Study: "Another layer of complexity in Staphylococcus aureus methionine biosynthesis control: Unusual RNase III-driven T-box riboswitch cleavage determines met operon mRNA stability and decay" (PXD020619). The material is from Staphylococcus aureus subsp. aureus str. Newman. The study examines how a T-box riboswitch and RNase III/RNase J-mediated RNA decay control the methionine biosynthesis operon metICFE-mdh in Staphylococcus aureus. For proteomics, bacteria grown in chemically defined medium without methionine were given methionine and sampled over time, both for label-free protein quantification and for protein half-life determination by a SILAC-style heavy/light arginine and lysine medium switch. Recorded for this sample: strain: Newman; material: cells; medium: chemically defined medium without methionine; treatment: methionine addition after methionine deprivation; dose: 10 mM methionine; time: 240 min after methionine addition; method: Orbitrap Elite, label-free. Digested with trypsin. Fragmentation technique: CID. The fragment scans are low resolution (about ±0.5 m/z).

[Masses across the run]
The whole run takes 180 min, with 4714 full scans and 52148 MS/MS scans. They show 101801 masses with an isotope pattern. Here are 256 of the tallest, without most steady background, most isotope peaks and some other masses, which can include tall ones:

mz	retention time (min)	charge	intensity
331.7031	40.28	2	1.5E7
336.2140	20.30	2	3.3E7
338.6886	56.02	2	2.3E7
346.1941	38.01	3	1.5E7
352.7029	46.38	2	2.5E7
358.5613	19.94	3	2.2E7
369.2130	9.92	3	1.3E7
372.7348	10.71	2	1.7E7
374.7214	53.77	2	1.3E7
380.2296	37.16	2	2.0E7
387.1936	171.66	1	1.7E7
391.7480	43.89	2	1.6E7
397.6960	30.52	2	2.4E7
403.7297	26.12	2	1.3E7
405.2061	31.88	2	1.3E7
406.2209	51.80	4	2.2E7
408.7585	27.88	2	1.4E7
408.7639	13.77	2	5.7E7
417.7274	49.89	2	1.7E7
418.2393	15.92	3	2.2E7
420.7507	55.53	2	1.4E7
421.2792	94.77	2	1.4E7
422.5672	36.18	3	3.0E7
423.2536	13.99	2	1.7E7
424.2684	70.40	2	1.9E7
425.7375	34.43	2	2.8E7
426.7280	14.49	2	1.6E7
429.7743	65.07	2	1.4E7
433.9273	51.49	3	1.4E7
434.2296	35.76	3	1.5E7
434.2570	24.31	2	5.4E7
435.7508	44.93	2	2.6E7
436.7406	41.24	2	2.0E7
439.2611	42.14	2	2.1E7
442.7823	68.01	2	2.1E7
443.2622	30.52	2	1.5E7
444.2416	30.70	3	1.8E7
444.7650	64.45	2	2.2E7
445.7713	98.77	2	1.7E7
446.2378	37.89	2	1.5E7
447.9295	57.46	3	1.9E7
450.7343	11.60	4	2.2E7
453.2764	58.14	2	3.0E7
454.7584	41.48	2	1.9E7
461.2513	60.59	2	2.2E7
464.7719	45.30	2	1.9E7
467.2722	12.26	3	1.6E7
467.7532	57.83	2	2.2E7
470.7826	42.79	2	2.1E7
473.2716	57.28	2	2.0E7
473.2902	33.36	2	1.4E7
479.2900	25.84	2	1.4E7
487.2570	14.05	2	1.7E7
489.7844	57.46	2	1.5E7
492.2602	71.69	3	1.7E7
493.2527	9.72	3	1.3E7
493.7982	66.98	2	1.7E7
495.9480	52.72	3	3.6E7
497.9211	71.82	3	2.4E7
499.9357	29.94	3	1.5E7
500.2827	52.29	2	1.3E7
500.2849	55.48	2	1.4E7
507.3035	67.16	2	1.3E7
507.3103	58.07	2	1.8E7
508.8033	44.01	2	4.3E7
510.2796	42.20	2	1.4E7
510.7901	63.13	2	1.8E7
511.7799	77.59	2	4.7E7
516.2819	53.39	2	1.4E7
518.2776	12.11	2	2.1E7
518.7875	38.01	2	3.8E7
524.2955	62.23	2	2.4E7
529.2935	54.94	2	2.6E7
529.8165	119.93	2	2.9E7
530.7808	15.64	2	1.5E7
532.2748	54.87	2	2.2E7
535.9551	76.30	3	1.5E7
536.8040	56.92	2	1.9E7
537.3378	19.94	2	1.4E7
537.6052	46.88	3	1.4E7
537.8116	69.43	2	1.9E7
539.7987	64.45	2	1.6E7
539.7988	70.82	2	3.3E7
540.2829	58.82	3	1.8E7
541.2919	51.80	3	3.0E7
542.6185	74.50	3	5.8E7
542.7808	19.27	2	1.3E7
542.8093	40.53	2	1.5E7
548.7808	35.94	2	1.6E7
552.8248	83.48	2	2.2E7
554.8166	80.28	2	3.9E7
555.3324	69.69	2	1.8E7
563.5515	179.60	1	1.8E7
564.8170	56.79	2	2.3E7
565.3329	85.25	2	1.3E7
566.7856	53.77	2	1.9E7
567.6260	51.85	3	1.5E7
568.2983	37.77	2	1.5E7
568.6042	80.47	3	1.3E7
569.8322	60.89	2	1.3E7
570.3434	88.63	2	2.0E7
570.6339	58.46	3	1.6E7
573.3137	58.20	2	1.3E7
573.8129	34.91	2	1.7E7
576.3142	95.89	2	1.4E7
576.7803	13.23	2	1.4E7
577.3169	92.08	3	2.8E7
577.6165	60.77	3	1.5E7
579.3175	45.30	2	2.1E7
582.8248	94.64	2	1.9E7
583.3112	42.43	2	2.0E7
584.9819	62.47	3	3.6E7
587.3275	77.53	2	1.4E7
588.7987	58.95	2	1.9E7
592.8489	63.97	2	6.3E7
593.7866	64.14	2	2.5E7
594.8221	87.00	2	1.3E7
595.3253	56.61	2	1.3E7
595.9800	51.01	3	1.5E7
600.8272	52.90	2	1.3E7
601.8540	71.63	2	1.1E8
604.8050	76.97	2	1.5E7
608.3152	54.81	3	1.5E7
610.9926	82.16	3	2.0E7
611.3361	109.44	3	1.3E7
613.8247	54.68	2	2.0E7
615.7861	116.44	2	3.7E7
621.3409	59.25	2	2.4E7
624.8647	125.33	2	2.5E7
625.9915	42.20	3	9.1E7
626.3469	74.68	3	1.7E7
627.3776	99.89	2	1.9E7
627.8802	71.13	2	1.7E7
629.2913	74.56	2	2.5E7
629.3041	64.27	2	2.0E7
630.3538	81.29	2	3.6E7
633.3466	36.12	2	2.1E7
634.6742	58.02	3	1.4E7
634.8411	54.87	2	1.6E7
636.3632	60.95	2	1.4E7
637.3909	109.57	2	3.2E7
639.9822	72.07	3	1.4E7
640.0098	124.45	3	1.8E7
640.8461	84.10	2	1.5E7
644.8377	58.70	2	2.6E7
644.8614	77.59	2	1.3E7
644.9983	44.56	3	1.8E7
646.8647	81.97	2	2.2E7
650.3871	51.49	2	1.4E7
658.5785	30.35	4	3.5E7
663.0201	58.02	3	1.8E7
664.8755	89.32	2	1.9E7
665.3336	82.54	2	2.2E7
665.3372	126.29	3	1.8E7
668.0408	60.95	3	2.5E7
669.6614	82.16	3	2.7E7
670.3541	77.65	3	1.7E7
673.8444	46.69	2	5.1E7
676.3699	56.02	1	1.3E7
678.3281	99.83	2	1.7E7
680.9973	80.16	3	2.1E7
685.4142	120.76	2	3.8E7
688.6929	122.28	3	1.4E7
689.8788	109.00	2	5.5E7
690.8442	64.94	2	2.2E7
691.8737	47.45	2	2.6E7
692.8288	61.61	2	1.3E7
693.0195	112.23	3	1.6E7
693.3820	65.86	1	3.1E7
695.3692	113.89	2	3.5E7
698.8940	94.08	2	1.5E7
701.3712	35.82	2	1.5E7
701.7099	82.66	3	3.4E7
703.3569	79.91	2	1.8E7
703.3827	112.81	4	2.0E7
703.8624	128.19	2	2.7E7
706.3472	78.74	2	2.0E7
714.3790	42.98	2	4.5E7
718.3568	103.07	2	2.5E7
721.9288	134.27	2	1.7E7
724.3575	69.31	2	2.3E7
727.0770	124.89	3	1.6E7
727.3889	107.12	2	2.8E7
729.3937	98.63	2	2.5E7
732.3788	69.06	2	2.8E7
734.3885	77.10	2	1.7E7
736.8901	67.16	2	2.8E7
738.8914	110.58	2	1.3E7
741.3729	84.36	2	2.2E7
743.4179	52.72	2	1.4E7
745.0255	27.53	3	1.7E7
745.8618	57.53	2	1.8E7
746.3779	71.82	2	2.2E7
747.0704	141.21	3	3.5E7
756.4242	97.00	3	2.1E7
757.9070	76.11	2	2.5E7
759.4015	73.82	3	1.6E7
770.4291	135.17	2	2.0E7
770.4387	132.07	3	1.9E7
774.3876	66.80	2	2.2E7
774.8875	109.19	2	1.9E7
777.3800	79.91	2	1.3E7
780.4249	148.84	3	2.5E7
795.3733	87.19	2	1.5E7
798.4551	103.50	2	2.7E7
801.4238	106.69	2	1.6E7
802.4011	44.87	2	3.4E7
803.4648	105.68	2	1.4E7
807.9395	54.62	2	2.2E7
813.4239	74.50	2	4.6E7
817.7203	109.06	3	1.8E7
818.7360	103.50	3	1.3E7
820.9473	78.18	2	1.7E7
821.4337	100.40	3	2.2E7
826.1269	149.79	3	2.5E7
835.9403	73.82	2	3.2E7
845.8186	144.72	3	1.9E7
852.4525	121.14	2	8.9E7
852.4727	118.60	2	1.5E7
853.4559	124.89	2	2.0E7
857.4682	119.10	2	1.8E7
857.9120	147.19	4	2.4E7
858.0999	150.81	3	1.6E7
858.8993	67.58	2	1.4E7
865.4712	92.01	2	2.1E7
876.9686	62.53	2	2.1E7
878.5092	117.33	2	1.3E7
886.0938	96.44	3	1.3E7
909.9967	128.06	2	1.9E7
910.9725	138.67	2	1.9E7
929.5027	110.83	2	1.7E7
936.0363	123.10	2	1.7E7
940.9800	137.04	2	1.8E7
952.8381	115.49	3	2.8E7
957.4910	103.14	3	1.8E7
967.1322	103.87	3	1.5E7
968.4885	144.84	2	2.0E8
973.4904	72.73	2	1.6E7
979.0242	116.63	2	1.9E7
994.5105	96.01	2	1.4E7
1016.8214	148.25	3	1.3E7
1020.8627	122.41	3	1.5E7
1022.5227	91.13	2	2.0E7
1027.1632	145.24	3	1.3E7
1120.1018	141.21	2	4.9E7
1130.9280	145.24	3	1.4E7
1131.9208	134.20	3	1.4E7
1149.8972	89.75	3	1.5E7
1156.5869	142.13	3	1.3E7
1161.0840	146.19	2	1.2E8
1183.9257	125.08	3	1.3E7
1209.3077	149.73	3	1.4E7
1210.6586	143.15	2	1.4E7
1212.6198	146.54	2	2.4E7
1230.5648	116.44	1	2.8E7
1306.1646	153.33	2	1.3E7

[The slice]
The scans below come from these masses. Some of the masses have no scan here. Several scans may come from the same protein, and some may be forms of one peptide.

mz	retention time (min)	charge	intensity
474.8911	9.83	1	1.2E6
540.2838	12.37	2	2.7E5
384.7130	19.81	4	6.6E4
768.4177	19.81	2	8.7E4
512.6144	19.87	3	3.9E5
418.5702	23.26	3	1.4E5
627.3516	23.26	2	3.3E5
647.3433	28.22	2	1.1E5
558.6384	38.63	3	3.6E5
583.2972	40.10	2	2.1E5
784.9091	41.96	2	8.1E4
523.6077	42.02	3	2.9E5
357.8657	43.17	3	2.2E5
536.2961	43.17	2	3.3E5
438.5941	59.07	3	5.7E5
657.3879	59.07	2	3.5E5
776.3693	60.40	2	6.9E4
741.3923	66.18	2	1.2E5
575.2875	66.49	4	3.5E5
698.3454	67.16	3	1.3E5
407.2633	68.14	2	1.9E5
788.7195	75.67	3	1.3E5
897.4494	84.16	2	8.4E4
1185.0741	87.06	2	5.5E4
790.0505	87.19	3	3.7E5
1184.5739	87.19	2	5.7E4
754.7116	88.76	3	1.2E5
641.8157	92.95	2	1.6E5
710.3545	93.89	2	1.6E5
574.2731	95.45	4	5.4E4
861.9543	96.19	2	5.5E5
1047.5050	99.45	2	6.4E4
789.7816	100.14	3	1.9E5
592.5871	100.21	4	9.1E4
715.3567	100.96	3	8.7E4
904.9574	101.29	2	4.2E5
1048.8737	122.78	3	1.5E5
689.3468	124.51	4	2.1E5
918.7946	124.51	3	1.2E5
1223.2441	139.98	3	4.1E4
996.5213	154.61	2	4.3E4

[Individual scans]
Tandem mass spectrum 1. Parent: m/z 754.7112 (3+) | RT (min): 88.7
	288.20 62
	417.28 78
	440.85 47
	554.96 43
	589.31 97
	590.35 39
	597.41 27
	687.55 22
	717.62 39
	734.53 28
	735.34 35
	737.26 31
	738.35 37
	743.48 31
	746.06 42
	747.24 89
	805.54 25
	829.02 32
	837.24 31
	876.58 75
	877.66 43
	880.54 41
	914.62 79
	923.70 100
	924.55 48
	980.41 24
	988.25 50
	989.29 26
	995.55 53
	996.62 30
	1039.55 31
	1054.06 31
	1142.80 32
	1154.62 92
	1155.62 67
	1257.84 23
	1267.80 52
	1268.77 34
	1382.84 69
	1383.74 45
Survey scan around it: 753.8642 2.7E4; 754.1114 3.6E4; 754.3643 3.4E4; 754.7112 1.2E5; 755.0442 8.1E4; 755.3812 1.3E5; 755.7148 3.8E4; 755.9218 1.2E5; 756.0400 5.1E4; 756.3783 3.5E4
Peak identities: 288.20 is y2, 417.28 is y3, 440.85 is y7^2, 554.96 is y9^2, 589.31 is y5, 590.35 is y5 iso1, 734.53 is y6-H2O, 805.54 is b6, 876.58 is b7, 877.66 is b7 iso1, 880.54 is y7, 914.62 is b15-H2O^2, 923.70 is b15^2, 988.25 is b16^2, 995.55 is y8, 996.62 is y8 iso1, 1039.55 is b8, 1154.62 is b9, 1155.62 is b9 iso1, 1267.80 is b10, 1268.77 is b10 iso1, 1382.84 is b11, 1383.74 is b11 iso1
First choice: RPQIFYAYDLDKYGDELR
Probability correct: 0.99

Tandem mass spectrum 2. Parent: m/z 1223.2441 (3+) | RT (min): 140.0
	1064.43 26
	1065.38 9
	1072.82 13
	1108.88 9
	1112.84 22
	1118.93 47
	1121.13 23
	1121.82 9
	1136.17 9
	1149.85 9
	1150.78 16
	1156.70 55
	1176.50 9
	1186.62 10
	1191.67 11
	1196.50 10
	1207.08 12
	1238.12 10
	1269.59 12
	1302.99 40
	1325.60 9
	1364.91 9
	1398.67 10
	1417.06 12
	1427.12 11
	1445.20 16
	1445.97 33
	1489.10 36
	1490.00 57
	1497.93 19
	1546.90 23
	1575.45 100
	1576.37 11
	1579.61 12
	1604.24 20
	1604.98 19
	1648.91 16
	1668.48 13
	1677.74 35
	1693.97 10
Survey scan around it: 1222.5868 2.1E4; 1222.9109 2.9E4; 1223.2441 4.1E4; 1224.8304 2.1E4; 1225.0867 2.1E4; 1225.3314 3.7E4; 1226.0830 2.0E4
Peak identities: 1064.43 is y18^2, 1118.93 is y30^3, 1238.12 is y21^2, 1302.99 is y22^2, 1398.67 is a14, 1417.06 is y24^2, 1445.97 is y25^2, 1489.10 is y26^2, 1546.90 is y27^2 or b28^2, 1575.45 is y28^2, 1604.24 is b29^2, 1648.91 is y29^2, 1677.74 is y30^2
First choice: SILGFGDSGNDEAYLSYLEHAYLMSN(deam)SRDEALK selected as M+1
Probability correct: 0.80

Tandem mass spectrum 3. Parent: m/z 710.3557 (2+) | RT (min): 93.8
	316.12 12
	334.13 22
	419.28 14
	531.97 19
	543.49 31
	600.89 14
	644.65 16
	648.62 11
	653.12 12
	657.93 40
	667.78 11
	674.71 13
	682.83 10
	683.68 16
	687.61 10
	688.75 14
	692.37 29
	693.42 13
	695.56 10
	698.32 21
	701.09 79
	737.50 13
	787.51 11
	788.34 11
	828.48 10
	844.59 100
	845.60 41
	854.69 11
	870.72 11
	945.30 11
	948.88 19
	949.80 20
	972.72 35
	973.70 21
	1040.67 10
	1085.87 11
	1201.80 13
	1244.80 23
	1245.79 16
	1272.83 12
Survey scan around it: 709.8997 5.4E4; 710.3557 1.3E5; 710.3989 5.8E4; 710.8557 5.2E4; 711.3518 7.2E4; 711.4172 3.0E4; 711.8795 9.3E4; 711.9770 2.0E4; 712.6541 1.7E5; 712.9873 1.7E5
Peak identities: no assignments
First choice: not identified

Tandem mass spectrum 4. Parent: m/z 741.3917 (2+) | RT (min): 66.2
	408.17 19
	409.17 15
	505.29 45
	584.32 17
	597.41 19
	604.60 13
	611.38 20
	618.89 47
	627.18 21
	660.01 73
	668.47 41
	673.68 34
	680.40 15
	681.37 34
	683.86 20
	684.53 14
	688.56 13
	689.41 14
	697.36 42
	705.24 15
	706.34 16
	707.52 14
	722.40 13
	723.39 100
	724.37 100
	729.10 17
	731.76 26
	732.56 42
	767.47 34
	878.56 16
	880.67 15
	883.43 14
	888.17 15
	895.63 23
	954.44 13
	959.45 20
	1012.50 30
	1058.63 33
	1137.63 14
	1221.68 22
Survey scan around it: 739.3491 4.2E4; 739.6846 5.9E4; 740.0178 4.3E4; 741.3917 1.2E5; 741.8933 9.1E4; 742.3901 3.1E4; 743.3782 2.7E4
Peak identities: 597.41 is y5, 611.38 is y10^2, 618.89 is b10^2, 660.01 is y11^2, 668.47 is b11^2, 697.36 is b5-H2O, 732.56 is precursor-H2O^2, 767.47 is y7, 878.56 is y8-NH3, 895.63 is y8, 1058.63 is y9, 1221.68 is y10
First choice: YPYYQGITLHVK
Probability correct: 0.99

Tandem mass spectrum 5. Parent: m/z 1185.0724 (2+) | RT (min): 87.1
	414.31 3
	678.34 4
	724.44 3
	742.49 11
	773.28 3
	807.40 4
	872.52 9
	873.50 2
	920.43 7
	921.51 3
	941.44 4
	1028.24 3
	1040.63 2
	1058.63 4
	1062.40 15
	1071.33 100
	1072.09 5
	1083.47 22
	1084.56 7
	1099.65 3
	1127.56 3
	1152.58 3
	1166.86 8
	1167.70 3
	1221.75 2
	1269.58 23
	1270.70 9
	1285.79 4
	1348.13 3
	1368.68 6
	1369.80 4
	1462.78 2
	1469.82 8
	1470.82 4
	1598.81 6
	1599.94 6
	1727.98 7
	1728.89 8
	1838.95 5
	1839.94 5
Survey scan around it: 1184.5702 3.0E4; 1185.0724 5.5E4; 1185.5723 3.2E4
Peak identities: 678.34 is y5, 742.49 is a7, 807.40 is y6, 920.43 is y7, 921.51 is y7 iso1, 1062.40 is y18-H2O^2, 1071.33 is y18^2, 1083.47 is y8, 1084.56 is y8 iso1, 1099.65 is b10, 1127.56 is y19^2, 1269.58 is y10, 1270.70 is y10 iso1, 1285.79 is b12, 1368.68 is y11, 1369.80 is y11 iso1, 1469.82 is y12, 1470.82 is y12 iso1, 1598.81 is y13, 1599.94 is y13 iso1, 1727.98 is y14, 1728.89 is y14 iso1, 1838.95 is y15-NH3, 1839.94 is y15-NH3 iso1
First choice: NIPTSKEETVSVYLEEMDQR selected as M+1
Probability correct: 0.99

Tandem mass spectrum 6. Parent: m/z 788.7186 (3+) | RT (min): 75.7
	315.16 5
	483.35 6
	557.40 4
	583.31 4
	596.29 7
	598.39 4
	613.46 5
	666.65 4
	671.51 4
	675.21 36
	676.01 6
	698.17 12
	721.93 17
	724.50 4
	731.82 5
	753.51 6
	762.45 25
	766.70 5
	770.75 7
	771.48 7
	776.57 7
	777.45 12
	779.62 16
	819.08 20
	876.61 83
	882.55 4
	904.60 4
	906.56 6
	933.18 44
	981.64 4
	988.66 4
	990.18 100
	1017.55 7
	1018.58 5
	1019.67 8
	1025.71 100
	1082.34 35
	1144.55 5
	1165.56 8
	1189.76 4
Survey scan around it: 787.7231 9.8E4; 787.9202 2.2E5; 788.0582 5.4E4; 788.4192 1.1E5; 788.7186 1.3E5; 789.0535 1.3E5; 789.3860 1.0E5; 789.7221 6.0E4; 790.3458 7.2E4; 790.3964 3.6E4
Peak identities: 315.16 is b3, 483.35 is b5-NH3, 596.29 is b6-NH3, 598.39 is y10^2, 613.46 is b6, 698.17 is y12^2, 721.93 is y19^3, 762.45 is y13^2, 819.08 is y14^2, 876.61 is y15^2, 933.18 is y16^2, 990.18 is y17^2, 1025.71 is y18^2, 1082.34 is y19^2
First choice: SNLANLDLEAQSEVYKNNADR
Probability correct: 0.90

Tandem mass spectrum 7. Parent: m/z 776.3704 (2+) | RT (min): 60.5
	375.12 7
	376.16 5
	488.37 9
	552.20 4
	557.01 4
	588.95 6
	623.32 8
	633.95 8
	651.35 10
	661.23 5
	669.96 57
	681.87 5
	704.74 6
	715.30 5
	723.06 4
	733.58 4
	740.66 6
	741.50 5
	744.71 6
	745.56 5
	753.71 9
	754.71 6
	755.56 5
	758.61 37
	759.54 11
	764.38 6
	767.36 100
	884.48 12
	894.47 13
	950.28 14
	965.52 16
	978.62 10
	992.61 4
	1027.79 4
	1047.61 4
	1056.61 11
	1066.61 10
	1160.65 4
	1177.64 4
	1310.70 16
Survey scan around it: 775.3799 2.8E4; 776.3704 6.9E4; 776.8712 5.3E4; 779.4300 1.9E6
Peak identities: 375.12 is y3, 488.37 is y4, 651.35 is y5, 767.36 is precursor-H2O^2, 884.48 is b8-NH3, 894.47 is y7, 965.52 is y8, 1047.61 is b9-NH3, 1066.61 is y9, 1160.65 is b10-NH3, 1310.70 is y11
First choice: QIDETANEYIEAR
Probability correct: 0.99

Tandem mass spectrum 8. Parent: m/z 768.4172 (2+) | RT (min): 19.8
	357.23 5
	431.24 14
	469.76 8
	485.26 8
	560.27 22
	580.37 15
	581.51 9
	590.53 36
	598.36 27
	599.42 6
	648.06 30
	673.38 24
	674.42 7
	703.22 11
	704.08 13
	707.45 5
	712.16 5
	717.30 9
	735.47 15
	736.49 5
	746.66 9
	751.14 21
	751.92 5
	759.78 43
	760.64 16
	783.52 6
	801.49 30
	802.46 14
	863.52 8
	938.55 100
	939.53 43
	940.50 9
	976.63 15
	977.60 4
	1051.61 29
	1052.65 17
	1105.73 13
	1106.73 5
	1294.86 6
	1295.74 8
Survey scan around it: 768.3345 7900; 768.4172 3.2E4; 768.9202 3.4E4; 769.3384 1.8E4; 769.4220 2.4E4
Peak identities: 357.23 is b3, 431.24 is y3, 469.76 is y7^2, 485.26 is b4, 560.27 is y4, 580.37 is b5-H2O, 590.53 is y9^2, 598.36 is b5, 599.42 is b5 iso1, 648.06 is y10^2, 673.38 is y5, 674.42 is y5 iso1, 707.45 is a6, 712.16 is y11^2, 735.47 is b6, 736.49 is b6 iso1, 759.78 is precursor-H2O^2, 783.52 is y6-H2O, 801.49 is y6, 802.46 is y6 iso1, 863.52 is b7, 938.55 is y7, 939.53 is y7 iso1, 976.63 is b8, 977.60 is b8 iso1, 1051.61 is y8, 1052.65 is y8 iso1, 1105.73 is b9, 1106.73 is b9 iso1, 1294.86 is y10
First choice: IQDKIHQIEQQR
Probability correct: 0.99

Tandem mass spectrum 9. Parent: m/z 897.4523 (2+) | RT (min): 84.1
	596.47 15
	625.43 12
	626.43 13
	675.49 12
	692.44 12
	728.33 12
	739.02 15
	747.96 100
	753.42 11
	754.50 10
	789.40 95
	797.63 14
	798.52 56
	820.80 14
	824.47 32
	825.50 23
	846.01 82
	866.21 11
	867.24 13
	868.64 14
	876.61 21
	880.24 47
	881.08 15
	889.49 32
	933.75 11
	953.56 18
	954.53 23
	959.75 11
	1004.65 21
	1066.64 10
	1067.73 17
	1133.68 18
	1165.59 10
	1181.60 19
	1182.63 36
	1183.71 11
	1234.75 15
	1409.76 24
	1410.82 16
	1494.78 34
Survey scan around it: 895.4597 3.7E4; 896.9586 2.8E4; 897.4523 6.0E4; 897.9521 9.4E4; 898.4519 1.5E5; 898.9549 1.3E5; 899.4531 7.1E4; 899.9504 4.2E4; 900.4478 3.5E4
Peak identities: 596.47 is b6-NH3, 625.43 is y5, 728.33 is b7, 753.42 is y6, 824.47 is y7, 953.56 is y8, 1066.64 is y9, 1181.60 is y10
First choice: SNLANLDLEAQSEVYK
Probability correct: 0.90

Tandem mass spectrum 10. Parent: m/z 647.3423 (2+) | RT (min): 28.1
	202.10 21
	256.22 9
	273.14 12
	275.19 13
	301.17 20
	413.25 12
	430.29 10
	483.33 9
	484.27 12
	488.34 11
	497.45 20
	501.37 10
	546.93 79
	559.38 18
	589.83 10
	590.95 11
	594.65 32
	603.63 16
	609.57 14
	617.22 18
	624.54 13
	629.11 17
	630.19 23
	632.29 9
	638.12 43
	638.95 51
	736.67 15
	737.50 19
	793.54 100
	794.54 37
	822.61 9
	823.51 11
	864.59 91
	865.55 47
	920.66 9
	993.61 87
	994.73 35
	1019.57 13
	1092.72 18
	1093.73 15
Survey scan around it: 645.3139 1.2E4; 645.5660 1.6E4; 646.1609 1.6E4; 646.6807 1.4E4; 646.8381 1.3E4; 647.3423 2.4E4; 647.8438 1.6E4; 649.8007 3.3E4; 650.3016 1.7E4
Peak identities: 202.10 is b2, 273.14 is a3, 275.19 is y2, 301.17 is b3, 413.25 is b4-NH3, 430.29 is b4, 483.33 is b5-H2O, 484.27 is b5-NH3, 488.34 is y9-H2O^2, 497.45 is y9^2, 501.37 is b5, 546.93 is y10^2, 559.38 is y5, 638.12 is precursor-H2O^2, 793.54 is y7, 794.54 is y7 iso1, 864.59 is y8, 865.55 is y8 iso1, 993.61 is y9, 994.73 is y9 iso1, 1019.57 is b10, 1092.72 is y10, 1093.73 is y10 iso1
First choice: SNVEAFSNAVKK
Probability correct: 0.99

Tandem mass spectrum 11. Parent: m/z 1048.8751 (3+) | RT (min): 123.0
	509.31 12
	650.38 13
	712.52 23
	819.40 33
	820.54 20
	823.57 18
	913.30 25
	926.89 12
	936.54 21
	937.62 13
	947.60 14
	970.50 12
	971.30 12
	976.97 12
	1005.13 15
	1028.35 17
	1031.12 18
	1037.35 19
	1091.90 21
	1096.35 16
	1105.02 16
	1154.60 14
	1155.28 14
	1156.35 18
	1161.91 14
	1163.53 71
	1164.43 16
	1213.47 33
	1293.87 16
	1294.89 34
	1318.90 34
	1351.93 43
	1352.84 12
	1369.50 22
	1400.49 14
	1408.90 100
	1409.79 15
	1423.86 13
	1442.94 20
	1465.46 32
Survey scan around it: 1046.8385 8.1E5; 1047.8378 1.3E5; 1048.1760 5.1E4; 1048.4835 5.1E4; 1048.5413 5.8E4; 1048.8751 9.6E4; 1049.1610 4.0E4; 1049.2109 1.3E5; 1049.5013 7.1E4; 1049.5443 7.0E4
Peak identities: no assignments
First choice: none found

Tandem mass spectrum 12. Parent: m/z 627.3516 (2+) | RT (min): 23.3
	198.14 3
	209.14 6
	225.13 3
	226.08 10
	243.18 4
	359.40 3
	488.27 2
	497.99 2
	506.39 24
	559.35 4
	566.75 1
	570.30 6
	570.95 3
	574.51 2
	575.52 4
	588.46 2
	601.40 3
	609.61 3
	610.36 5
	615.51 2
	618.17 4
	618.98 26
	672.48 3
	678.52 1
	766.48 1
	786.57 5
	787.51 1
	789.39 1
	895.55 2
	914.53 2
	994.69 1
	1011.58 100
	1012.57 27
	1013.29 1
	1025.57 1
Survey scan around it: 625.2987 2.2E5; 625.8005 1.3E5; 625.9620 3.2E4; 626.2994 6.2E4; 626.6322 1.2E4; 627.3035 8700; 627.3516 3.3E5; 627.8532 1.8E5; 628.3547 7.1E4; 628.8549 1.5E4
Peak identities: 225.13 is b2-H2O, 226.08 is b2-NH3, 243.18 is b2, 359.40 is y3, 488.27 is y4, 506.39 is y9^2, 559.35 is y5, 570.30 is y10^2, 672.48 is y6, 766.48 is b7, 786.57 is y7, 787.51 is y7 iso1, 895.55 is b8, 914.53 is y8, 1011.58 is y9, 1012.57 is y9 iso1
First choice: NKPQNLAEIAR
Probability correct: 0.99

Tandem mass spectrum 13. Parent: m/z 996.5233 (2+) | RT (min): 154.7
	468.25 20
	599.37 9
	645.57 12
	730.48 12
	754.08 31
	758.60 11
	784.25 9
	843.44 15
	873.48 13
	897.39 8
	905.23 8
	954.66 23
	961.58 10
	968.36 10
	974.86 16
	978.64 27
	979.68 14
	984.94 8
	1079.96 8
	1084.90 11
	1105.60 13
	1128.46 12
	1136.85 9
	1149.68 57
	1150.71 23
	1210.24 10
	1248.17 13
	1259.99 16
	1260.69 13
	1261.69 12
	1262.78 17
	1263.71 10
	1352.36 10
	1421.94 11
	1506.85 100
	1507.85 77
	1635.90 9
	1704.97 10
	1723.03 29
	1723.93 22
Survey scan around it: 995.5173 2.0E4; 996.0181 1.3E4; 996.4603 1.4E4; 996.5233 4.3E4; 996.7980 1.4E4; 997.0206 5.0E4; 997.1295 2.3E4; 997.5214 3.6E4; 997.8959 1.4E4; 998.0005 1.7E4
Peak identities: 468.25 is b4-H2O, 645.57 is y5, 730.48 is b6, 754.08 is y12^2, 758.60 is y6, 843.44 is b7, 873.48 is y7, 1149.68 is y9, 1150.71 is y9 iso1, 1262.78 is y10, 1263.71 is y10 iso1, 1506.85 is y12, 1507.85 is y12 iso1, 1635.90 is y13, 1704.97 is b14, 1723.03 is y14, 1723.93 is y14 iso1
First choice: (cam)-VLSEPFLFEDIEDILR
Probability correct: 0.70

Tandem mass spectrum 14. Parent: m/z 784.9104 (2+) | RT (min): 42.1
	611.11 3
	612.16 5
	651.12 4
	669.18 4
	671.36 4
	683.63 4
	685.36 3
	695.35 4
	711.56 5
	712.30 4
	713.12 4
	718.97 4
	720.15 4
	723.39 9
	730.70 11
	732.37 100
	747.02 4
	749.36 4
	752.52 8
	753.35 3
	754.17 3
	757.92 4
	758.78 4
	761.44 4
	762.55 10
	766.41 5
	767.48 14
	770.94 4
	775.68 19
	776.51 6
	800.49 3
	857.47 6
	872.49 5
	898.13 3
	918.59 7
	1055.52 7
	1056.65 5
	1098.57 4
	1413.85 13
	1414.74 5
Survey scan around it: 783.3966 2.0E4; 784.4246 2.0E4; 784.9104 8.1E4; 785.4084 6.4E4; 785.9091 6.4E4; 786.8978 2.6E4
Peak identities: 671.36 is y11^2, 695.35 is b6-NH3, 712.30 is b6, 775.68 is precursor-H2O^2, 857.47 is y7, 1413.85 is b12, 1414.74 is b12 iso1
First choice: LNKDQIKEEMLAH
Probability correct: 0.90

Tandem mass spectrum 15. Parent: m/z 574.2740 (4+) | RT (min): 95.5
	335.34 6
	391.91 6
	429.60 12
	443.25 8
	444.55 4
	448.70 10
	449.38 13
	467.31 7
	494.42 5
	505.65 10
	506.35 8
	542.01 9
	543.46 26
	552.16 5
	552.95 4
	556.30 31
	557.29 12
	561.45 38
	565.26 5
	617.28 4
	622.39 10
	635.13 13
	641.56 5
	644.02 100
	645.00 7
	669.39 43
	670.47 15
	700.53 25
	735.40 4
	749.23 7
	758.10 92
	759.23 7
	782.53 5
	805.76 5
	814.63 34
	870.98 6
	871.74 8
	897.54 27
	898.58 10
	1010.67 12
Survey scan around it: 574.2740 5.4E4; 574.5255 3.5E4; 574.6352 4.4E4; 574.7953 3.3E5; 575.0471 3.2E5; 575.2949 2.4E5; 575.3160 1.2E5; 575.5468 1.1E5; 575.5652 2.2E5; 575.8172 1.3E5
Peak identities: 335.34 is y5^2, 391.91 is y6^2, 443.25 is y3, 449.38 is y7^2, 556.30 is y4, 635.13 is b11^2, 641.56 is y16^3, 669.39 is y5, 670.47 is y5 iso1, 782.53 is y6, 897.54 is y7, 898.58 is y7 iso1
First choice: EKDEYSGEDKSEDILIMHR
Probability correct: 0.90

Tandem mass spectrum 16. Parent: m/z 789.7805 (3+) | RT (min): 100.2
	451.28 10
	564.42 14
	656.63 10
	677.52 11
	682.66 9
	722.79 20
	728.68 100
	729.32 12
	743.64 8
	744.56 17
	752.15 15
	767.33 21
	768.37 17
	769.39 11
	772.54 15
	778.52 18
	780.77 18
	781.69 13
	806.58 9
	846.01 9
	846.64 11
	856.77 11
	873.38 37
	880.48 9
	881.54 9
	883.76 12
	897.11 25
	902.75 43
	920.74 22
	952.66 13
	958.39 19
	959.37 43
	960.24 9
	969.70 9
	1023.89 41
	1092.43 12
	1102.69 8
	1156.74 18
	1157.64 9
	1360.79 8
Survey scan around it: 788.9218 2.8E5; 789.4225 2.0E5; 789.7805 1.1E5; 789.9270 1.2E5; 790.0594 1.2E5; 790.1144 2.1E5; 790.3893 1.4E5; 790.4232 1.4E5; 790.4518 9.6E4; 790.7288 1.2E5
Peak identities: 451.28 is b4, 564.42 is b5, 656.63 is y6, 677.52 is b6, 728.68 is y19^3, 772.54 is y14-H2O^2, 778.52 is a7, 806.58 is b7, 846.01 is y15^2, 856.77 is b15^2, 883.76 is y8, 902.75 is y16^2, 959.37 is y17^2, 969.70 is b17^2 or b8, 1023.89 is y18^2, 1092.43 is y19^2, 1156.74 is y11, 1157.64 is y11 iso1
First choice: IAHEILEYNKGTDNLILLGIK
Probability correct: 0.99

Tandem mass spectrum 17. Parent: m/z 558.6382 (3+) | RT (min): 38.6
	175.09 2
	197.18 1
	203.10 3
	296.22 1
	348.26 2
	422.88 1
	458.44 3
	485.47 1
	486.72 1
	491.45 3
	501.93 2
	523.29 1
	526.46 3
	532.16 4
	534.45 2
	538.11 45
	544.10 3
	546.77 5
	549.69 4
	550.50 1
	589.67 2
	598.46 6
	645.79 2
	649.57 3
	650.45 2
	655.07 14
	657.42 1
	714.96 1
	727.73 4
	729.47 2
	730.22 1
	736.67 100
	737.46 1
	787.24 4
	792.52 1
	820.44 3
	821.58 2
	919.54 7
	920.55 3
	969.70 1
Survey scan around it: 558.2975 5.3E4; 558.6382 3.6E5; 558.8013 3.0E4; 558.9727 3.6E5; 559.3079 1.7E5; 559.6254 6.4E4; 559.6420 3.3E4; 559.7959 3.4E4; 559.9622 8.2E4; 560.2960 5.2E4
Peak identities: 203.10 is b2, 348.26 is b3-H2O, 491.45 is y12^3, 598.46 is y10^2, 655.07 is y11^2, 736.67 is y12^2, 787.24 is y13^2
First choice: TTYLQTWHGTPLKK
Probability correct: 0.60
Next best: TTYIQTWHGTPLKK (0.30)
These differ only by I and L, which have the same mass.

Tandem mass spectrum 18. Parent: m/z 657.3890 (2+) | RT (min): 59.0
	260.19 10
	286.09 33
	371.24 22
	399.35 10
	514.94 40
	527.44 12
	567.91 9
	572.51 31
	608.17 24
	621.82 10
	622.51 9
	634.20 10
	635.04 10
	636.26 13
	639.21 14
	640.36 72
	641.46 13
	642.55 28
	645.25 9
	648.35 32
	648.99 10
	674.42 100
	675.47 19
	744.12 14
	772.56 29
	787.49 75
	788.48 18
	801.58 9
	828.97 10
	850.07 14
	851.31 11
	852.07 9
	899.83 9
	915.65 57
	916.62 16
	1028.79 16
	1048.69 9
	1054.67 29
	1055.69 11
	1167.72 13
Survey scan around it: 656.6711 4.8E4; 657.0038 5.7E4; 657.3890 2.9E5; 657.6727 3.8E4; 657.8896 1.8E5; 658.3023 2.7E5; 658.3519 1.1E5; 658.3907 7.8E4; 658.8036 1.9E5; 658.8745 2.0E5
Peak identities: 260.19 is y2, 286.09 is b3, 371.24 is a4 or y3-H2O, 399.35 is b4, 514.94 is y9^2, 527.44 is b5, 572.51 is y10^2, 608.17 is y11^2, 622.51 is b6-H2O, 640.36 is b6, 641.46 is b6 iso1, 648.35 is precursor-H2O^2, 674.42 is y6, 675.47 is y6 iso1, 787.49 is y7, 788.48 is y7 iso1, 915.65 is y8, 916.62 is y8 iso1, 1028.79 is y9, 1054.67 is b10, 1055.69 is b10 iso1, 1167.72 is b11
First choice: VADIKIPTSEIK
Probability correct: 0.99

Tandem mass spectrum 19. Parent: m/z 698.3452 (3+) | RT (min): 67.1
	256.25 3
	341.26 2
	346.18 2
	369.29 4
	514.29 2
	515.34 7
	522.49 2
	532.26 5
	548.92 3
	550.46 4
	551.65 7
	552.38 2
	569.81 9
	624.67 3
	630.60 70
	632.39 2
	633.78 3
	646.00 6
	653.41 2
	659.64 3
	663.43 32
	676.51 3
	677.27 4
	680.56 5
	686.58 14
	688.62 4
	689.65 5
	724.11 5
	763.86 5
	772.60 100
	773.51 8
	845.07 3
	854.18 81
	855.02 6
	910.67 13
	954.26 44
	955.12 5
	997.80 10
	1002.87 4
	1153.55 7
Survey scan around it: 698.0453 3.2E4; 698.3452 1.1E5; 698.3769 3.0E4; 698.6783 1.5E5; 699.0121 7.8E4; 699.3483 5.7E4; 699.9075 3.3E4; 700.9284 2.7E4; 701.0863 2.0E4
Peak identities: 256.25 is b3-H2O, 369.29 is b4-H2O, 532.26 is b5-H2O, 550.46 is b5, 569.81 is y15^3, 688.62 is y12^2, 724.11 is y13^2, 772.60 is y14^2, 854.18 is y15^2, 910.67 is y16^2, 954.26 is y17^2, 997.80 is y18^2
First choice: VSSIYPAGTDLHSYEPTQK
Probability correct: 0.99

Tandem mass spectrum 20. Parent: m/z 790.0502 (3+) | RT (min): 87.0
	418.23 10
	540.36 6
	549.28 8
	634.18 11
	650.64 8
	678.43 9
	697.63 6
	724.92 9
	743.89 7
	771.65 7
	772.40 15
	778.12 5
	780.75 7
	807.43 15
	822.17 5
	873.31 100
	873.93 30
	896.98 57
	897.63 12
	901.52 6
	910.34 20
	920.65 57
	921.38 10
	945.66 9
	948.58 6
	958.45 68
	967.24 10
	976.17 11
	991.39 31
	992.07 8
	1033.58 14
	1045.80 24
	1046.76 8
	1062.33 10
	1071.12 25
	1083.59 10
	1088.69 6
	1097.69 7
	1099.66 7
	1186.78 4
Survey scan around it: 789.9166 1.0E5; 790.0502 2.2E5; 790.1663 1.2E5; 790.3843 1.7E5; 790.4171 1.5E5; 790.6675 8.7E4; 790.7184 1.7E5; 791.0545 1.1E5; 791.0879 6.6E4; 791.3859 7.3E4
Peak identities: 418.23 is y3, 549.28 is y4, 678.43 is y5, 724.92 is b13^2, 772.40 is b14-H2O^2, 807.43 is y6, 901.52 is b16-H2O^2, 920.65 is y7, 967.24 is b17-H2O^2, 976.17 is b17^2, 1033.58 is b18^2, 1062.33 is y18-H2O^2, 1071.12 is y18^2, 1083.59 is y8, 1088.69 is b19-H2O^2, 1097.69 is b19^2, 1099.66 is b10, 1186.78 is b11
First choice: NIPTSKEETVSVYLEEMDQR
Probability correct: 0.99

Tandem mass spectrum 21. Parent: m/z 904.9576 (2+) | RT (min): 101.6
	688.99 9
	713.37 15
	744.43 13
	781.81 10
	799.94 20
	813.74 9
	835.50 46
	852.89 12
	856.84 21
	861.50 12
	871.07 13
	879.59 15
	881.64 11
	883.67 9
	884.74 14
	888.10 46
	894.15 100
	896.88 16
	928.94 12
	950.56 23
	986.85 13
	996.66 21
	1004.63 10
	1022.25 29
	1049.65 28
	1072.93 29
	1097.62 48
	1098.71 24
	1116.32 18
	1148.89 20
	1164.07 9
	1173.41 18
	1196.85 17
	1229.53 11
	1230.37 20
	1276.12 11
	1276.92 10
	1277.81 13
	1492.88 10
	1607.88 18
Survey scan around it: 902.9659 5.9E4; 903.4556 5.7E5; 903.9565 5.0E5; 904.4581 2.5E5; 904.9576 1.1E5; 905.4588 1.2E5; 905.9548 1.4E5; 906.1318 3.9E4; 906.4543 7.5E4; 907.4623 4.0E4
Peak identities: no assignments
First choice: no confident match

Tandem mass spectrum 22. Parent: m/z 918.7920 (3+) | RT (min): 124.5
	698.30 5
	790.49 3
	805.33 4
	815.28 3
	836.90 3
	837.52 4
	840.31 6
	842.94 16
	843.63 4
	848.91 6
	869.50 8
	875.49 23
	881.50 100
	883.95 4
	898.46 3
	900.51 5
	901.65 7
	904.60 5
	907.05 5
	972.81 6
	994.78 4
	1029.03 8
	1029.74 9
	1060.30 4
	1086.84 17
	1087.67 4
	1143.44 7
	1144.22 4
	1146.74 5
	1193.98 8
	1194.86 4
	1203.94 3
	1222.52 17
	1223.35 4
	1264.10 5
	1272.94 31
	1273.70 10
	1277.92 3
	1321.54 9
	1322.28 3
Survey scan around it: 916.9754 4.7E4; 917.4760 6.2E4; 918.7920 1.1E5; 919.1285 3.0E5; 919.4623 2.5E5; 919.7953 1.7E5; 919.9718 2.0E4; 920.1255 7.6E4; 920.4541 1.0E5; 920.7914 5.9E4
Peak identities: 698.30 is b7, 842.94 is y22-H2O^3, 875.49 is y23-H2O^3 or y23-NH3^3, 881.50 is y23^3, 904.60 is y8, 1029.03 is y17^2, 1086.84 is y18^2, 1146.74 is y10, 1193.98 is y20^2, 1222.52 is b11 or y21^2, 1272.94 is y22^2, 1321.54 is y23^2
First choice: IPTGTIDITYFRDDIEHMSSLTTK
Probability correct: 0.99

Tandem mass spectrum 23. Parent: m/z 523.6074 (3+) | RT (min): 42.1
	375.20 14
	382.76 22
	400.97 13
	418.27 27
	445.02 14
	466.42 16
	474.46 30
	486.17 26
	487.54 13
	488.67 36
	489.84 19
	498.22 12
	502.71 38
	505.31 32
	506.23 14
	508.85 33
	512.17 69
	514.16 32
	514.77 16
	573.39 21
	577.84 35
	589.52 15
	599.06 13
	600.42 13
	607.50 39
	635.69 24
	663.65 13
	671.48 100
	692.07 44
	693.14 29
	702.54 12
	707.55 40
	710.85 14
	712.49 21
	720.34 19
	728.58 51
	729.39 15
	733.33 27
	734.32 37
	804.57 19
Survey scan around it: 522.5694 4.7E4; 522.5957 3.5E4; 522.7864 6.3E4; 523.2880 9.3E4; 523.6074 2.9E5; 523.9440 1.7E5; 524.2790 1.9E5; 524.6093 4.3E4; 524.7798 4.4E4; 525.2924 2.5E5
Peak identities: 486.17 is y12^3 or y8^2, 600.42 is y5, 607.50 is y10^2, 671.48 is y11^2, 707.55 is b12^2, 712.49 is b6, 728.58 is y12^2
First choice: LNKDQIKEEMLAH
Probability correct: 0.99

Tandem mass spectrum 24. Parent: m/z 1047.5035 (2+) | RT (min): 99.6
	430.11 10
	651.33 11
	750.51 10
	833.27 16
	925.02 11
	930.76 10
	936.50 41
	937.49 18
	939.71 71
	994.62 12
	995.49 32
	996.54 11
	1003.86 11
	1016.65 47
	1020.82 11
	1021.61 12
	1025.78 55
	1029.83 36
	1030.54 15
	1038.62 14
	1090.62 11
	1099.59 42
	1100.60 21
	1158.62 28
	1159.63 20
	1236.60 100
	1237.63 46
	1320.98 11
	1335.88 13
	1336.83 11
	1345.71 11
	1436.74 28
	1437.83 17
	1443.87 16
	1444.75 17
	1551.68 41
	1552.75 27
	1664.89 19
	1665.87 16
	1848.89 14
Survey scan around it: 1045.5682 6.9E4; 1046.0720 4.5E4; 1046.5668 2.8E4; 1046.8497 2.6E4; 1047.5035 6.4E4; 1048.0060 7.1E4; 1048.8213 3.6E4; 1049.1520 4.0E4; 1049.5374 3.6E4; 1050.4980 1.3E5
Peak identities: 430.11 is b4, 651.33 is y5, 750.51 is y6, 833.27 is y14^2, 925.02 is b16^2, 936.50 is y8, 937.49 is y8 iso1, 939.71 is y16^2, 995.49 is b9, 996.54 is b9 iso1, 1038.62 is precursor-H2O^2, 1099.59 is y9, 1100.60 is y9 iso1, 1158.62 is b10, 1159.63 is b10 iso1, 1236.60 is y10, 1237.63 is y10 iso1, 1335.88 is y11, 1336.83 is y11 iso1, 1436.74 is y12, 1437.83 is y12 iso1, 1551.68 is y13, 1552.75 is y13 iso1, 1664.89 is y14, 1665.87 is y14 iso1, 1848.89 is b16
First choice: TDNVIDTVHYGEVFEEVK
Probability correct: 0.99

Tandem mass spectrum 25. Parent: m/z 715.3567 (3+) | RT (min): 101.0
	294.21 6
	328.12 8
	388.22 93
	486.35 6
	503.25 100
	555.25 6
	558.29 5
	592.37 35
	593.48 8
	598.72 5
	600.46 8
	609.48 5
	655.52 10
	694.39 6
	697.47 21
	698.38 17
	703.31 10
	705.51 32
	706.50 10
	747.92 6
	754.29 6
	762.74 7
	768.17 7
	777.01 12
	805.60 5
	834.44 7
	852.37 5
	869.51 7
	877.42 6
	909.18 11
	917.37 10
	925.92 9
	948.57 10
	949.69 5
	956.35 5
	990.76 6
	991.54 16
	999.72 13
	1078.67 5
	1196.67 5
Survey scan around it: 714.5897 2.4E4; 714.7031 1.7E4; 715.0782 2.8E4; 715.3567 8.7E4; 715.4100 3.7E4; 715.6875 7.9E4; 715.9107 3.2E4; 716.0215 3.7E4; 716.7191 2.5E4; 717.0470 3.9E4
Peak identities: 294.21 is y2, 503.25 is a4, 592.37 is y5, 593.48 is y5 iso1, 598.72 is b11^2, 609.48 is y11-H2O^2, 655.52 is b12^2, 697.47 is a6, 705.51 is y6, 706.50 is y6 iso1, 777.01 is b14^2, 805.60 is b15^2, 834.44 is y7, 869.51 is b16^2, 925.92 is b17^2, 948.57 is y8, 949.69 is y8 iso1, 999.72 is b18^2, 1196.67 is b11
First choice: FYGYHGALSAENEIGQIFK
Probability correct: 0.99

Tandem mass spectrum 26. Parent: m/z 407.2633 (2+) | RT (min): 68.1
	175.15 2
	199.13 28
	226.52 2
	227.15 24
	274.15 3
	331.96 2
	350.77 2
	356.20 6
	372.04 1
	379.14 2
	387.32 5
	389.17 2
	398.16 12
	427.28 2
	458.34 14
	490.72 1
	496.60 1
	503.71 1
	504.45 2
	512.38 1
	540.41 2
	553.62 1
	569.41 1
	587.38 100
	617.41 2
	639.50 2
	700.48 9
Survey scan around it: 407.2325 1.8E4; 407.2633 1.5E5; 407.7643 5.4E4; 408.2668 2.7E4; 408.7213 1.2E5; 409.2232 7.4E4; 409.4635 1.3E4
Peak identities: 175.15 is y1, 199.13 is a2, 227.15 is b2, 274.15 is y2, 350.77 is y6^2, 356.20 is b3, 387.32 is y3, 398.16 is precursor-H2O^2, 427.28 is b4, 458.34 is y4, 540.41 is b5, 587.38 is y5, 700.48 is y6
First choice: ILEALVR
Probability correct: 0.99

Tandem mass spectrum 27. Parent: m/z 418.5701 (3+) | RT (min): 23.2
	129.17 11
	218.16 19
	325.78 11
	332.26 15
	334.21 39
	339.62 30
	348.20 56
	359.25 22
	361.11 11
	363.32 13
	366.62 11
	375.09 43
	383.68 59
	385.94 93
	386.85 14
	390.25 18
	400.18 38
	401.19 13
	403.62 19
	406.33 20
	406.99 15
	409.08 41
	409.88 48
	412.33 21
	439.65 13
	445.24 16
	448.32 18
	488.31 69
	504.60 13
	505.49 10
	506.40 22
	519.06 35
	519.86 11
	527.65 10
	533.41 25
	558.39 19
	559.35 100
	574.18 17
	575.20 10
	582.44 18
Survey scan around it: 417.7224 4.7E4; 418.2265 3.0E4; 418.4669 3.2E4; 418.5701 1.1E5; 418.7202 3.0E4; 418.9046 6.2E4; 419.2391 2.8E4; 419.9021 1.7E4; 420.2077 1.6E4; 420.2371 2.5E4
The same neutral mass as scan 12, in a different charge state and at about the same time. The peaks in common include that scan's y3, y4, y5 and y9^2.
Peak identities: 348.20 is b6^2, 359.25 is y3, 383.68 is b7^2, 448.32 is b8^2, 488.31 is y4, 506.40 is y9^2, 559.35 is y5, 582.44 is b5
First choice: NKPQNLAEIAR
Probability correct: 0.99

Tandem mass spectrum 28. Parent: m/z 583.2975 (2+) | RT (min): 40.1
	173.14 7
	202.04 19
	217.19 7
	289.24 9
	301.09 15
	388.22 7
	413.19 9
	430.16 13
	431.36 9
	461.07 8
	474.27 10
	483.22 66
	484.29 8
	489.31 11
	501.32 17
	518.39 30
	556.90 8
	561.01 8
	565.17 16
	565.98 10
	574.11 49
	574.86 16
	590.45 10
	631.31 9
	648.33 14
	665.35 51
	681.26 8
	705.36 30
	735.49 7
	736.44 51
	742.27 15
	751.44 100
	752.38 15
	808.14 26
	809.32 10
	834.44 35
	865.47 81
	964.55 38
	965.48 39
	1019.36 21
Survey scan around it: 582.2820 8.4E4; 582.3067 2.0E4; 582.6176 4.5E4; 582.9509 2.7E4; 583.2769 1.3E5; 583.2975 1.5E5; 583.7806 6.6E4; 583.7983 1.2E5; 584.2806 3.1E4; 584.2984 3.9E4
Against scan 10, this peptide measures about 128.09 Da lighter. Recurring here: scan 10's b2, b3, b4, b5 and b10. Moved by the same mass: that scan's y7 to 665.35 (y6 here), y8 to 736.44 (y7 here), y9 to 865.47 (y8 here), y10 to 964.55 (y9 here).
Peak identities: 202.04 is b2, 301.09 is b3, 413.19 is b4-NH3 or y4-H2O, 430.16 is b4, 483.22 is b5-H2O or y9^2, 501.32 is b5, 518.39 is y5, 574.11 is precursor-H2O^2, 631.31 is b6-NH3, 648.33 is b6, 665.35 is y6, 735.49 is b7, 736.44 is y7, 865.47 is y8, 964.55 is y9, 1019.36 is b10
First choice: SNVEAFSNAVK
Probability correct: 0.99

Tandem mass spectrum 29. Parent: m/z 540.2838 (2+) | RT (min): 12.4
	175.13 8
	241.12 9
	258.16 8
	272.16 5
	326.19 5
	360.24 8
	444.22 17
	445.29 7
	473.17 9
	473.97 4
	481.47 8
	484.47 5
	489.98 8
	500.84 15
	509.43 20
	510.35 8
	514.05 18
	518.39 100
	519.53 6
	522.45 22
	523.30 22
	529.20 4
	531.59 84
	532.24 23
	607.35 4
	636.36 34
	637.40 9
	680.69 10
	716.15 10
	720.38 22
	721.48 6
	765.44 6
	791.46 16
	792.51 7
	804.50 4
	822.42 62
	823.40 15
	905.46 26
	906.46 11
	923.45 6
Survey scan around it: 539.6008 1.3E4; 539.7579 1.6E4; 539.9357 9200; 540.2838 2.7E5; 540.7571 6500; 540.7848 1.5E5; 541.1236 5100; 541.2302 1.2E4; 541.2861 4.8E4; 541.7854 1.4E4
Peak identities: 175.13 is y1, 241.12 is b2-NH3, 258.16 is b2, 272.16 is y2-NH3, 360.24 is y3, 444.22 is b4, 445.29 is b4 iso1, 473.17 is y4, 489.98 is y8^2, 531.59 is precursor-H2O^2, 532.24 is precursor-NH3^2, 607.35 is b5, 636.36 is y5, 637.40 is y5 iso1, 720.38 is b6, 721.48 is b6 iso1, 765.44 is y6, 791.46 is b7, 792.51 is b7 iso1, 804.50 is y7-H2O, 822.42 is y7, 823.40 is y7 iso1, 905.46 is b8, 906.46 is b8 iso1
First choice: TRGEYLANR
Probability correct: 0.99

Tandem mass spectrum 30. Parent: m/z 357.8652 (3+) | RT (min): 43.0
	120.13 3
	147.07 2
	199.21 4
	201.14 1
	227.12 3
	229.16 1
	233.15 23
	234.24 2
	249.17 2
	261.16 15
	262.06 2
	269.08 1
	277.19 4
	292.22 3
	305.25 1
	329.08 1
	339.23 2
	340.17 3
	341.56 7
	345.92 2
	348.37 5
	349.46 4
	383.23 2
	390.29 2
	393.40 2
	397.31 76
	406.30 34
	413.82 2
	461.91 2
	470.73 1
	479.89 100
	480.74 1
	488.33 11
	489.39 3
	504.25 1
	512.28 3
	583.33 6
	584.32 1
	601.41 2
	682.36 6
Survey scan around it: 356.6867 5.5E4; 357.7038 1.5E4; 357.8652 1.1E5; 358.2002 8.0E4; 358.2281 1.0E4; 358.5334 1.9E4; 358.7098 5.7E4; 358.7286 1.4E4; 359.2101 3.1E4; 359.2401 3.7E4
Peak identities: 120.13 is immonium F, 233.15 is a2, 261.16 is b2, 292.22 is y5^2, 341.56 is y6^2, 397.31 is y7-H2O^2, 406.30 is y7^2, 479.89 is y8^2, 512.28 is y4, 583.33 is y5, 584.32 is y5 iso1, 682.36 is y6
First choice: IFEVAEHVK
Probability correct: 0.99

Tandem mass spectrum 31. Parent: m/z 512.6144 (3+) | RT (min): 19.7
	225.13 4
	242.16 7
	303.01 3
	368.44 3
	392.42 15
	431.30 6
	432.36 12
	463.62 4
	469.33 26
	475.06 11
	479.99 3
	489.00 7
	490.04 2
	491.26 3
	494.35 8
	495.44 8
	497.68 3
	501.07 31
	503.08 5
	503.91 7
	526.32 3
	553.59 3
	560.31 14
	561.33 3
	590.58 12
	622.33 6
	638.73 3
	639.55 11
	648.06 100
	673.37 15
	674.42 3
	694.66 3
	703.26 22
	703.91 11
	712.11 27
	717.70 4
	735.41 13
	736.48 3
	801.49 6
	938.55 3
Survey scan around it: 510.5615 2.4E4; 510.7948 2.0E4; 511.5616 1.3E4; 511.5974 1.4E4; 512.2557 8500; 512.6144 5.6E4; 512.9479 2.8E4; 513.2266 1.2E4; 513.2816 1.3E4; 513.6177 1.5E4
Same neutral mass as scan 8, in a different charge state and at about the same time. Shared peaks include that scan's y3, y4, y5, y6, y7, y9^2, y10^2 and y11^2.
Peak identities: 225.13 is b2-NH3, 242.16 is b2, 368.44 is b6^2, 392.42 is y6-H2O^2, 431.30 is y3, 432.36 is b7^2, 475.06 is y11^3, 489.00 is b8^2, 526.32 is y8^2, 560.31 is y4, 561.33 is y4 iso1, 590.58 is y9^2, 648.06 is y10^2, 673.37 is y5, 674.42 is y5 iso1, 712.11 is y11^2, 735.41 is b6, 736.48 is b6 iso1, 801.49 is y6, 938.55 is y7
First choice: IQDKIHQIEQQR
Probability correct: 0.99

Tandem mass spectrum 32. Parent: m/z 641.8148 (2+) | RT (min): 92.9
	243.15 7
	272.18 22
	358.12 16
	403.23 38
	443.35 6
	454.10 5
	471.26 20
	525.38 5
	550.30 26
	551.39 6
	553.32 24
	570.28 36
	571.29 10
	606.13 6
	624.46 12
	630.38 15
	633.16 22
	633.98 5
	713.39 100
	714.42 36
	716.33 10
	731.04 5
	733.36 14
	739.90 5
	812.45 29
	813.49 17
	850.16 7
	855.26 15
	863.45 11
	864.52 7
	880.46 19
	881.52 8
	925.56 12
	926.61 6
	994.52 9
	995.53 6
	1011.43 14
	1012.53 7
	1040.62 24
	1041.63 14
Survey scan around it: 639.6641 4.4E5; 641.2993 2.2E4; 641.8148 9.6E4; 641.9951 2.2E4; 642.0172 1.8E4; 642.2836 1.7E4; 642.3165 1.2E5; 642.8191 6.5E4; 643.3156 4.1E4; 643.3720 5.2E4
Peak identities: 243.15 is b2, 272.18 is y2, 358.12 is b3, 403.23 is y3, 443.35 is a4, 454.10 is b4-NH3, 471.26 is b4, 550.30 is y4, 551.39 is y4 iso1, 553.32 is b5-NH3, 570.28 is b5, 571.29 is b5 iso1, 633.16 is precursor-H2O^2, 713.39 is y5, 714.42 is y5 iso1, 716.33 is b6-NH3, 733.36 is b6, 812.45 is y6, 813.49 is y6 iso1, 863.45 is b7-NH3, 864.52 is b7-NH3 iso1, 880.46 is b7, 881.52 is b7 iso1, 925.56 is y7, 926.61 is y7 iso1, 994.52 is b8-NH3, 995.53 is b8-NH3 iso1, 1011.43 is b8, 1012.53 is b8 iso1, 1040.62 is y8, 1041.63 is y8 iso1
First choice: (cam)-GQDLVYFMPR
Probability correct: 0.70

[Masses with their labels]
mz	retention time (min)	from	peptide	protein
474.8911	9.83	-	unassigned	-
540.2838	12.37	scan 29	TRGEYLANR	pyrR
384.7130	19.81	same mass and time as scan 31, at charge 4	IQDKIHQIEQQR	pyrR
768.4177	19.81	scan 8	IQDKIHQIEQQR	pyrR
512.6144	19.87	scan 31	IQDKIHQIEQQR	pyrR
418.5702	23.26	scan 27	NKPQNLAEIAR	Uncharacterized protein (A0A0H3K7I3)
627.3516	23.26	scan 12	NKPQNLAEIAR	Uncharacterized protein (A0A0H3K7I3)
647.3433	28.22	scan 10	SNVEAFSNAVKK	Uncharacterized protein (A0A0H3K7I3)
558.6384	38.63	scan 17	TTYLQTWHGTPLKK (I or L uncertain)	Uncharacterized protein (A0A0H3K6J0)
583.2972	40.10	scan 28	SNVEAFSNAVK	Uncharacterized protein (A0A0H3K7I3)
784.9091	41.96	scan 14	LNKDQIKEEMLAH	adcA
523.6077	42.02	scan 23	LNKDQIKEEMLAH	adcA
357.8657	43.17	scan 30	IFEVAEHVK	nadC
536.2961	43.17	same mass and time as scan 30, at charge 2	IFEVAEHVK	nadC
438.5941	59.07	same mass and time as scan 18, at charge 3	VADIKIPTSEIK	SAV2173
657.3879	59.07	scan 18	VADIKIPTSEIK	SAV2173
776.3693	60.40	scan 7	QIDETANEYIEAR	Uncharacterized protein (A0A0H3K6J0)
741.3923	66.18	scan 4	YPYYQGITLHVK	SAV2204 (or a close relative)
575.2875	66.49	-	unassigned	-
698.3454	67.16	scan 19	VSSIYPAGTDLHSYEPTQK	adcA
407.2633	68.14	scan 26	ILEALVR	SAV2204 (or a close relative)
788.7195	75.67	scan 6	SNLANLDLEAQSEVYKNNADR	Uncharacterized protein (A0A0H3K843)
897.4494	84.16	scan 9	SNLANLDLEAQSEVYK	Uncharacterized protein (A0A0H3K843)
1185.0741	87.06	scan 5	NIPTSKEETVSVYLEEMDQR selected as M+1	pyrR
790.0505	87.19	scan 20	NIPTSKEETVSVYLEEMDQR	pyrR
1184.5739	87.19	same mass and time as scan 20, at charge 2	NIPTSKEETVSVYLEEMDQR	pyrR
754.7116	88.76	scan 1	RPQIFYAYDLDKYGDELR	Uncharacterized protein (A0A0H3K6J0)
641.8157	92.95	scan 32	(cam)-GQDLVYFMPR (uncertain)	SAV1428, if the peptide is right
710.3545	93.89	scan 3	unassigned	-
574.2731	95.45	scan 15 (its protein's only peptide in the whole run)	EKDEYSGEDKSEDILIMHR	Helix-turn-helix transcriptional regulator (A0A660A208) (rests on one peptide)
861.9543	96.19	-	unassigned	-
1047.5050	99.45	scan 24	TDNVIDTVHYGEVFEEVK	folB
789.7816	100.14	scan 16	IAHEILEYNKGTDNLILLGIK	pyrR
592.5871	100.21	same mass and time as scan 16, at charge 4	IAHEILEYNKGTDNLILLGIK	pyrR
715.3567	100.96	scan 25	FYGYHGALSAENEIGQIFK	folB
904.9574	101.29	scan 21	unassigned	-
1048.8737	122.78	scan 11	unassigned	-
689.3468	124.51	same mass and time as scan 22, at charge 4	IPTGTIDITYFRDDIEHMSSLTTK	pyrR
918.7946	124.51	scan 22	IPTGTIDITYFRDDIEHMSSLTTK	pyrR
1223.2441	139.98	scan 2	SILGFGDSGNDEAYLSYLEHAYLMSN(deam)SRDEALK selected as M+1 (uncertain)	SAV2204 (or a close relative), if the peptide is right
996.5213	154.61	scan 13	(cam)-VLSEPFLFEDIEDILR (uncertain)	SAV2204, if the peptide is right

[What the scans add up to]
- Scans 1, 7 and 17: 3 peptides of Uncharacterized protein (NWMN_0188, A0A0H3K6J0). These scans cover residues 112-125, 308-325 and 352-364 of its 389 residues.
- Scans 4 and 26: 2 peptides of Uncharacterized hydrolase SAV2204 (SAV2204, Q99S65). These scans cover residues 152-158 and 251-262 of its 271 residues. Each could also come from a close relative. Scans 2 and 13 may belong here too.
- Scans 5, 8, 16, 20, 22, 29 and 31: 5 peptides of Bifunctional protein PyrR (pyrR, A6QG99). These scans cover residues 19-84 and 150-169 of its 175 residues.
- Scans 6 and 9: 2 peptides of Uncharacterized protein (NWMN_0987, A0A0H3K843). These scans cover residues 80-100 of its 180 residues.
- Scans 10, 12, 27 and 28: 3 peptides of Uncharacterized protein (NWMN_1018, A0A0H3K7I3). These scans cover residues 149-160 and 187-197 of its 204 residues.
- Scans 14, 19 and 23: 2 peptides of Zinc ABC transporter substrate-binding lipoprotein AdcA (adcA, A0ABD6JDK3). These scans cover residues 56-74 and 505-517 of its 517 residues.
- Scans 24 and 25: 2 peptides of Dihydroneopterin aldolase (folB, P56740). These scans cover residues 12-30 and 45-62 of its 121 residues.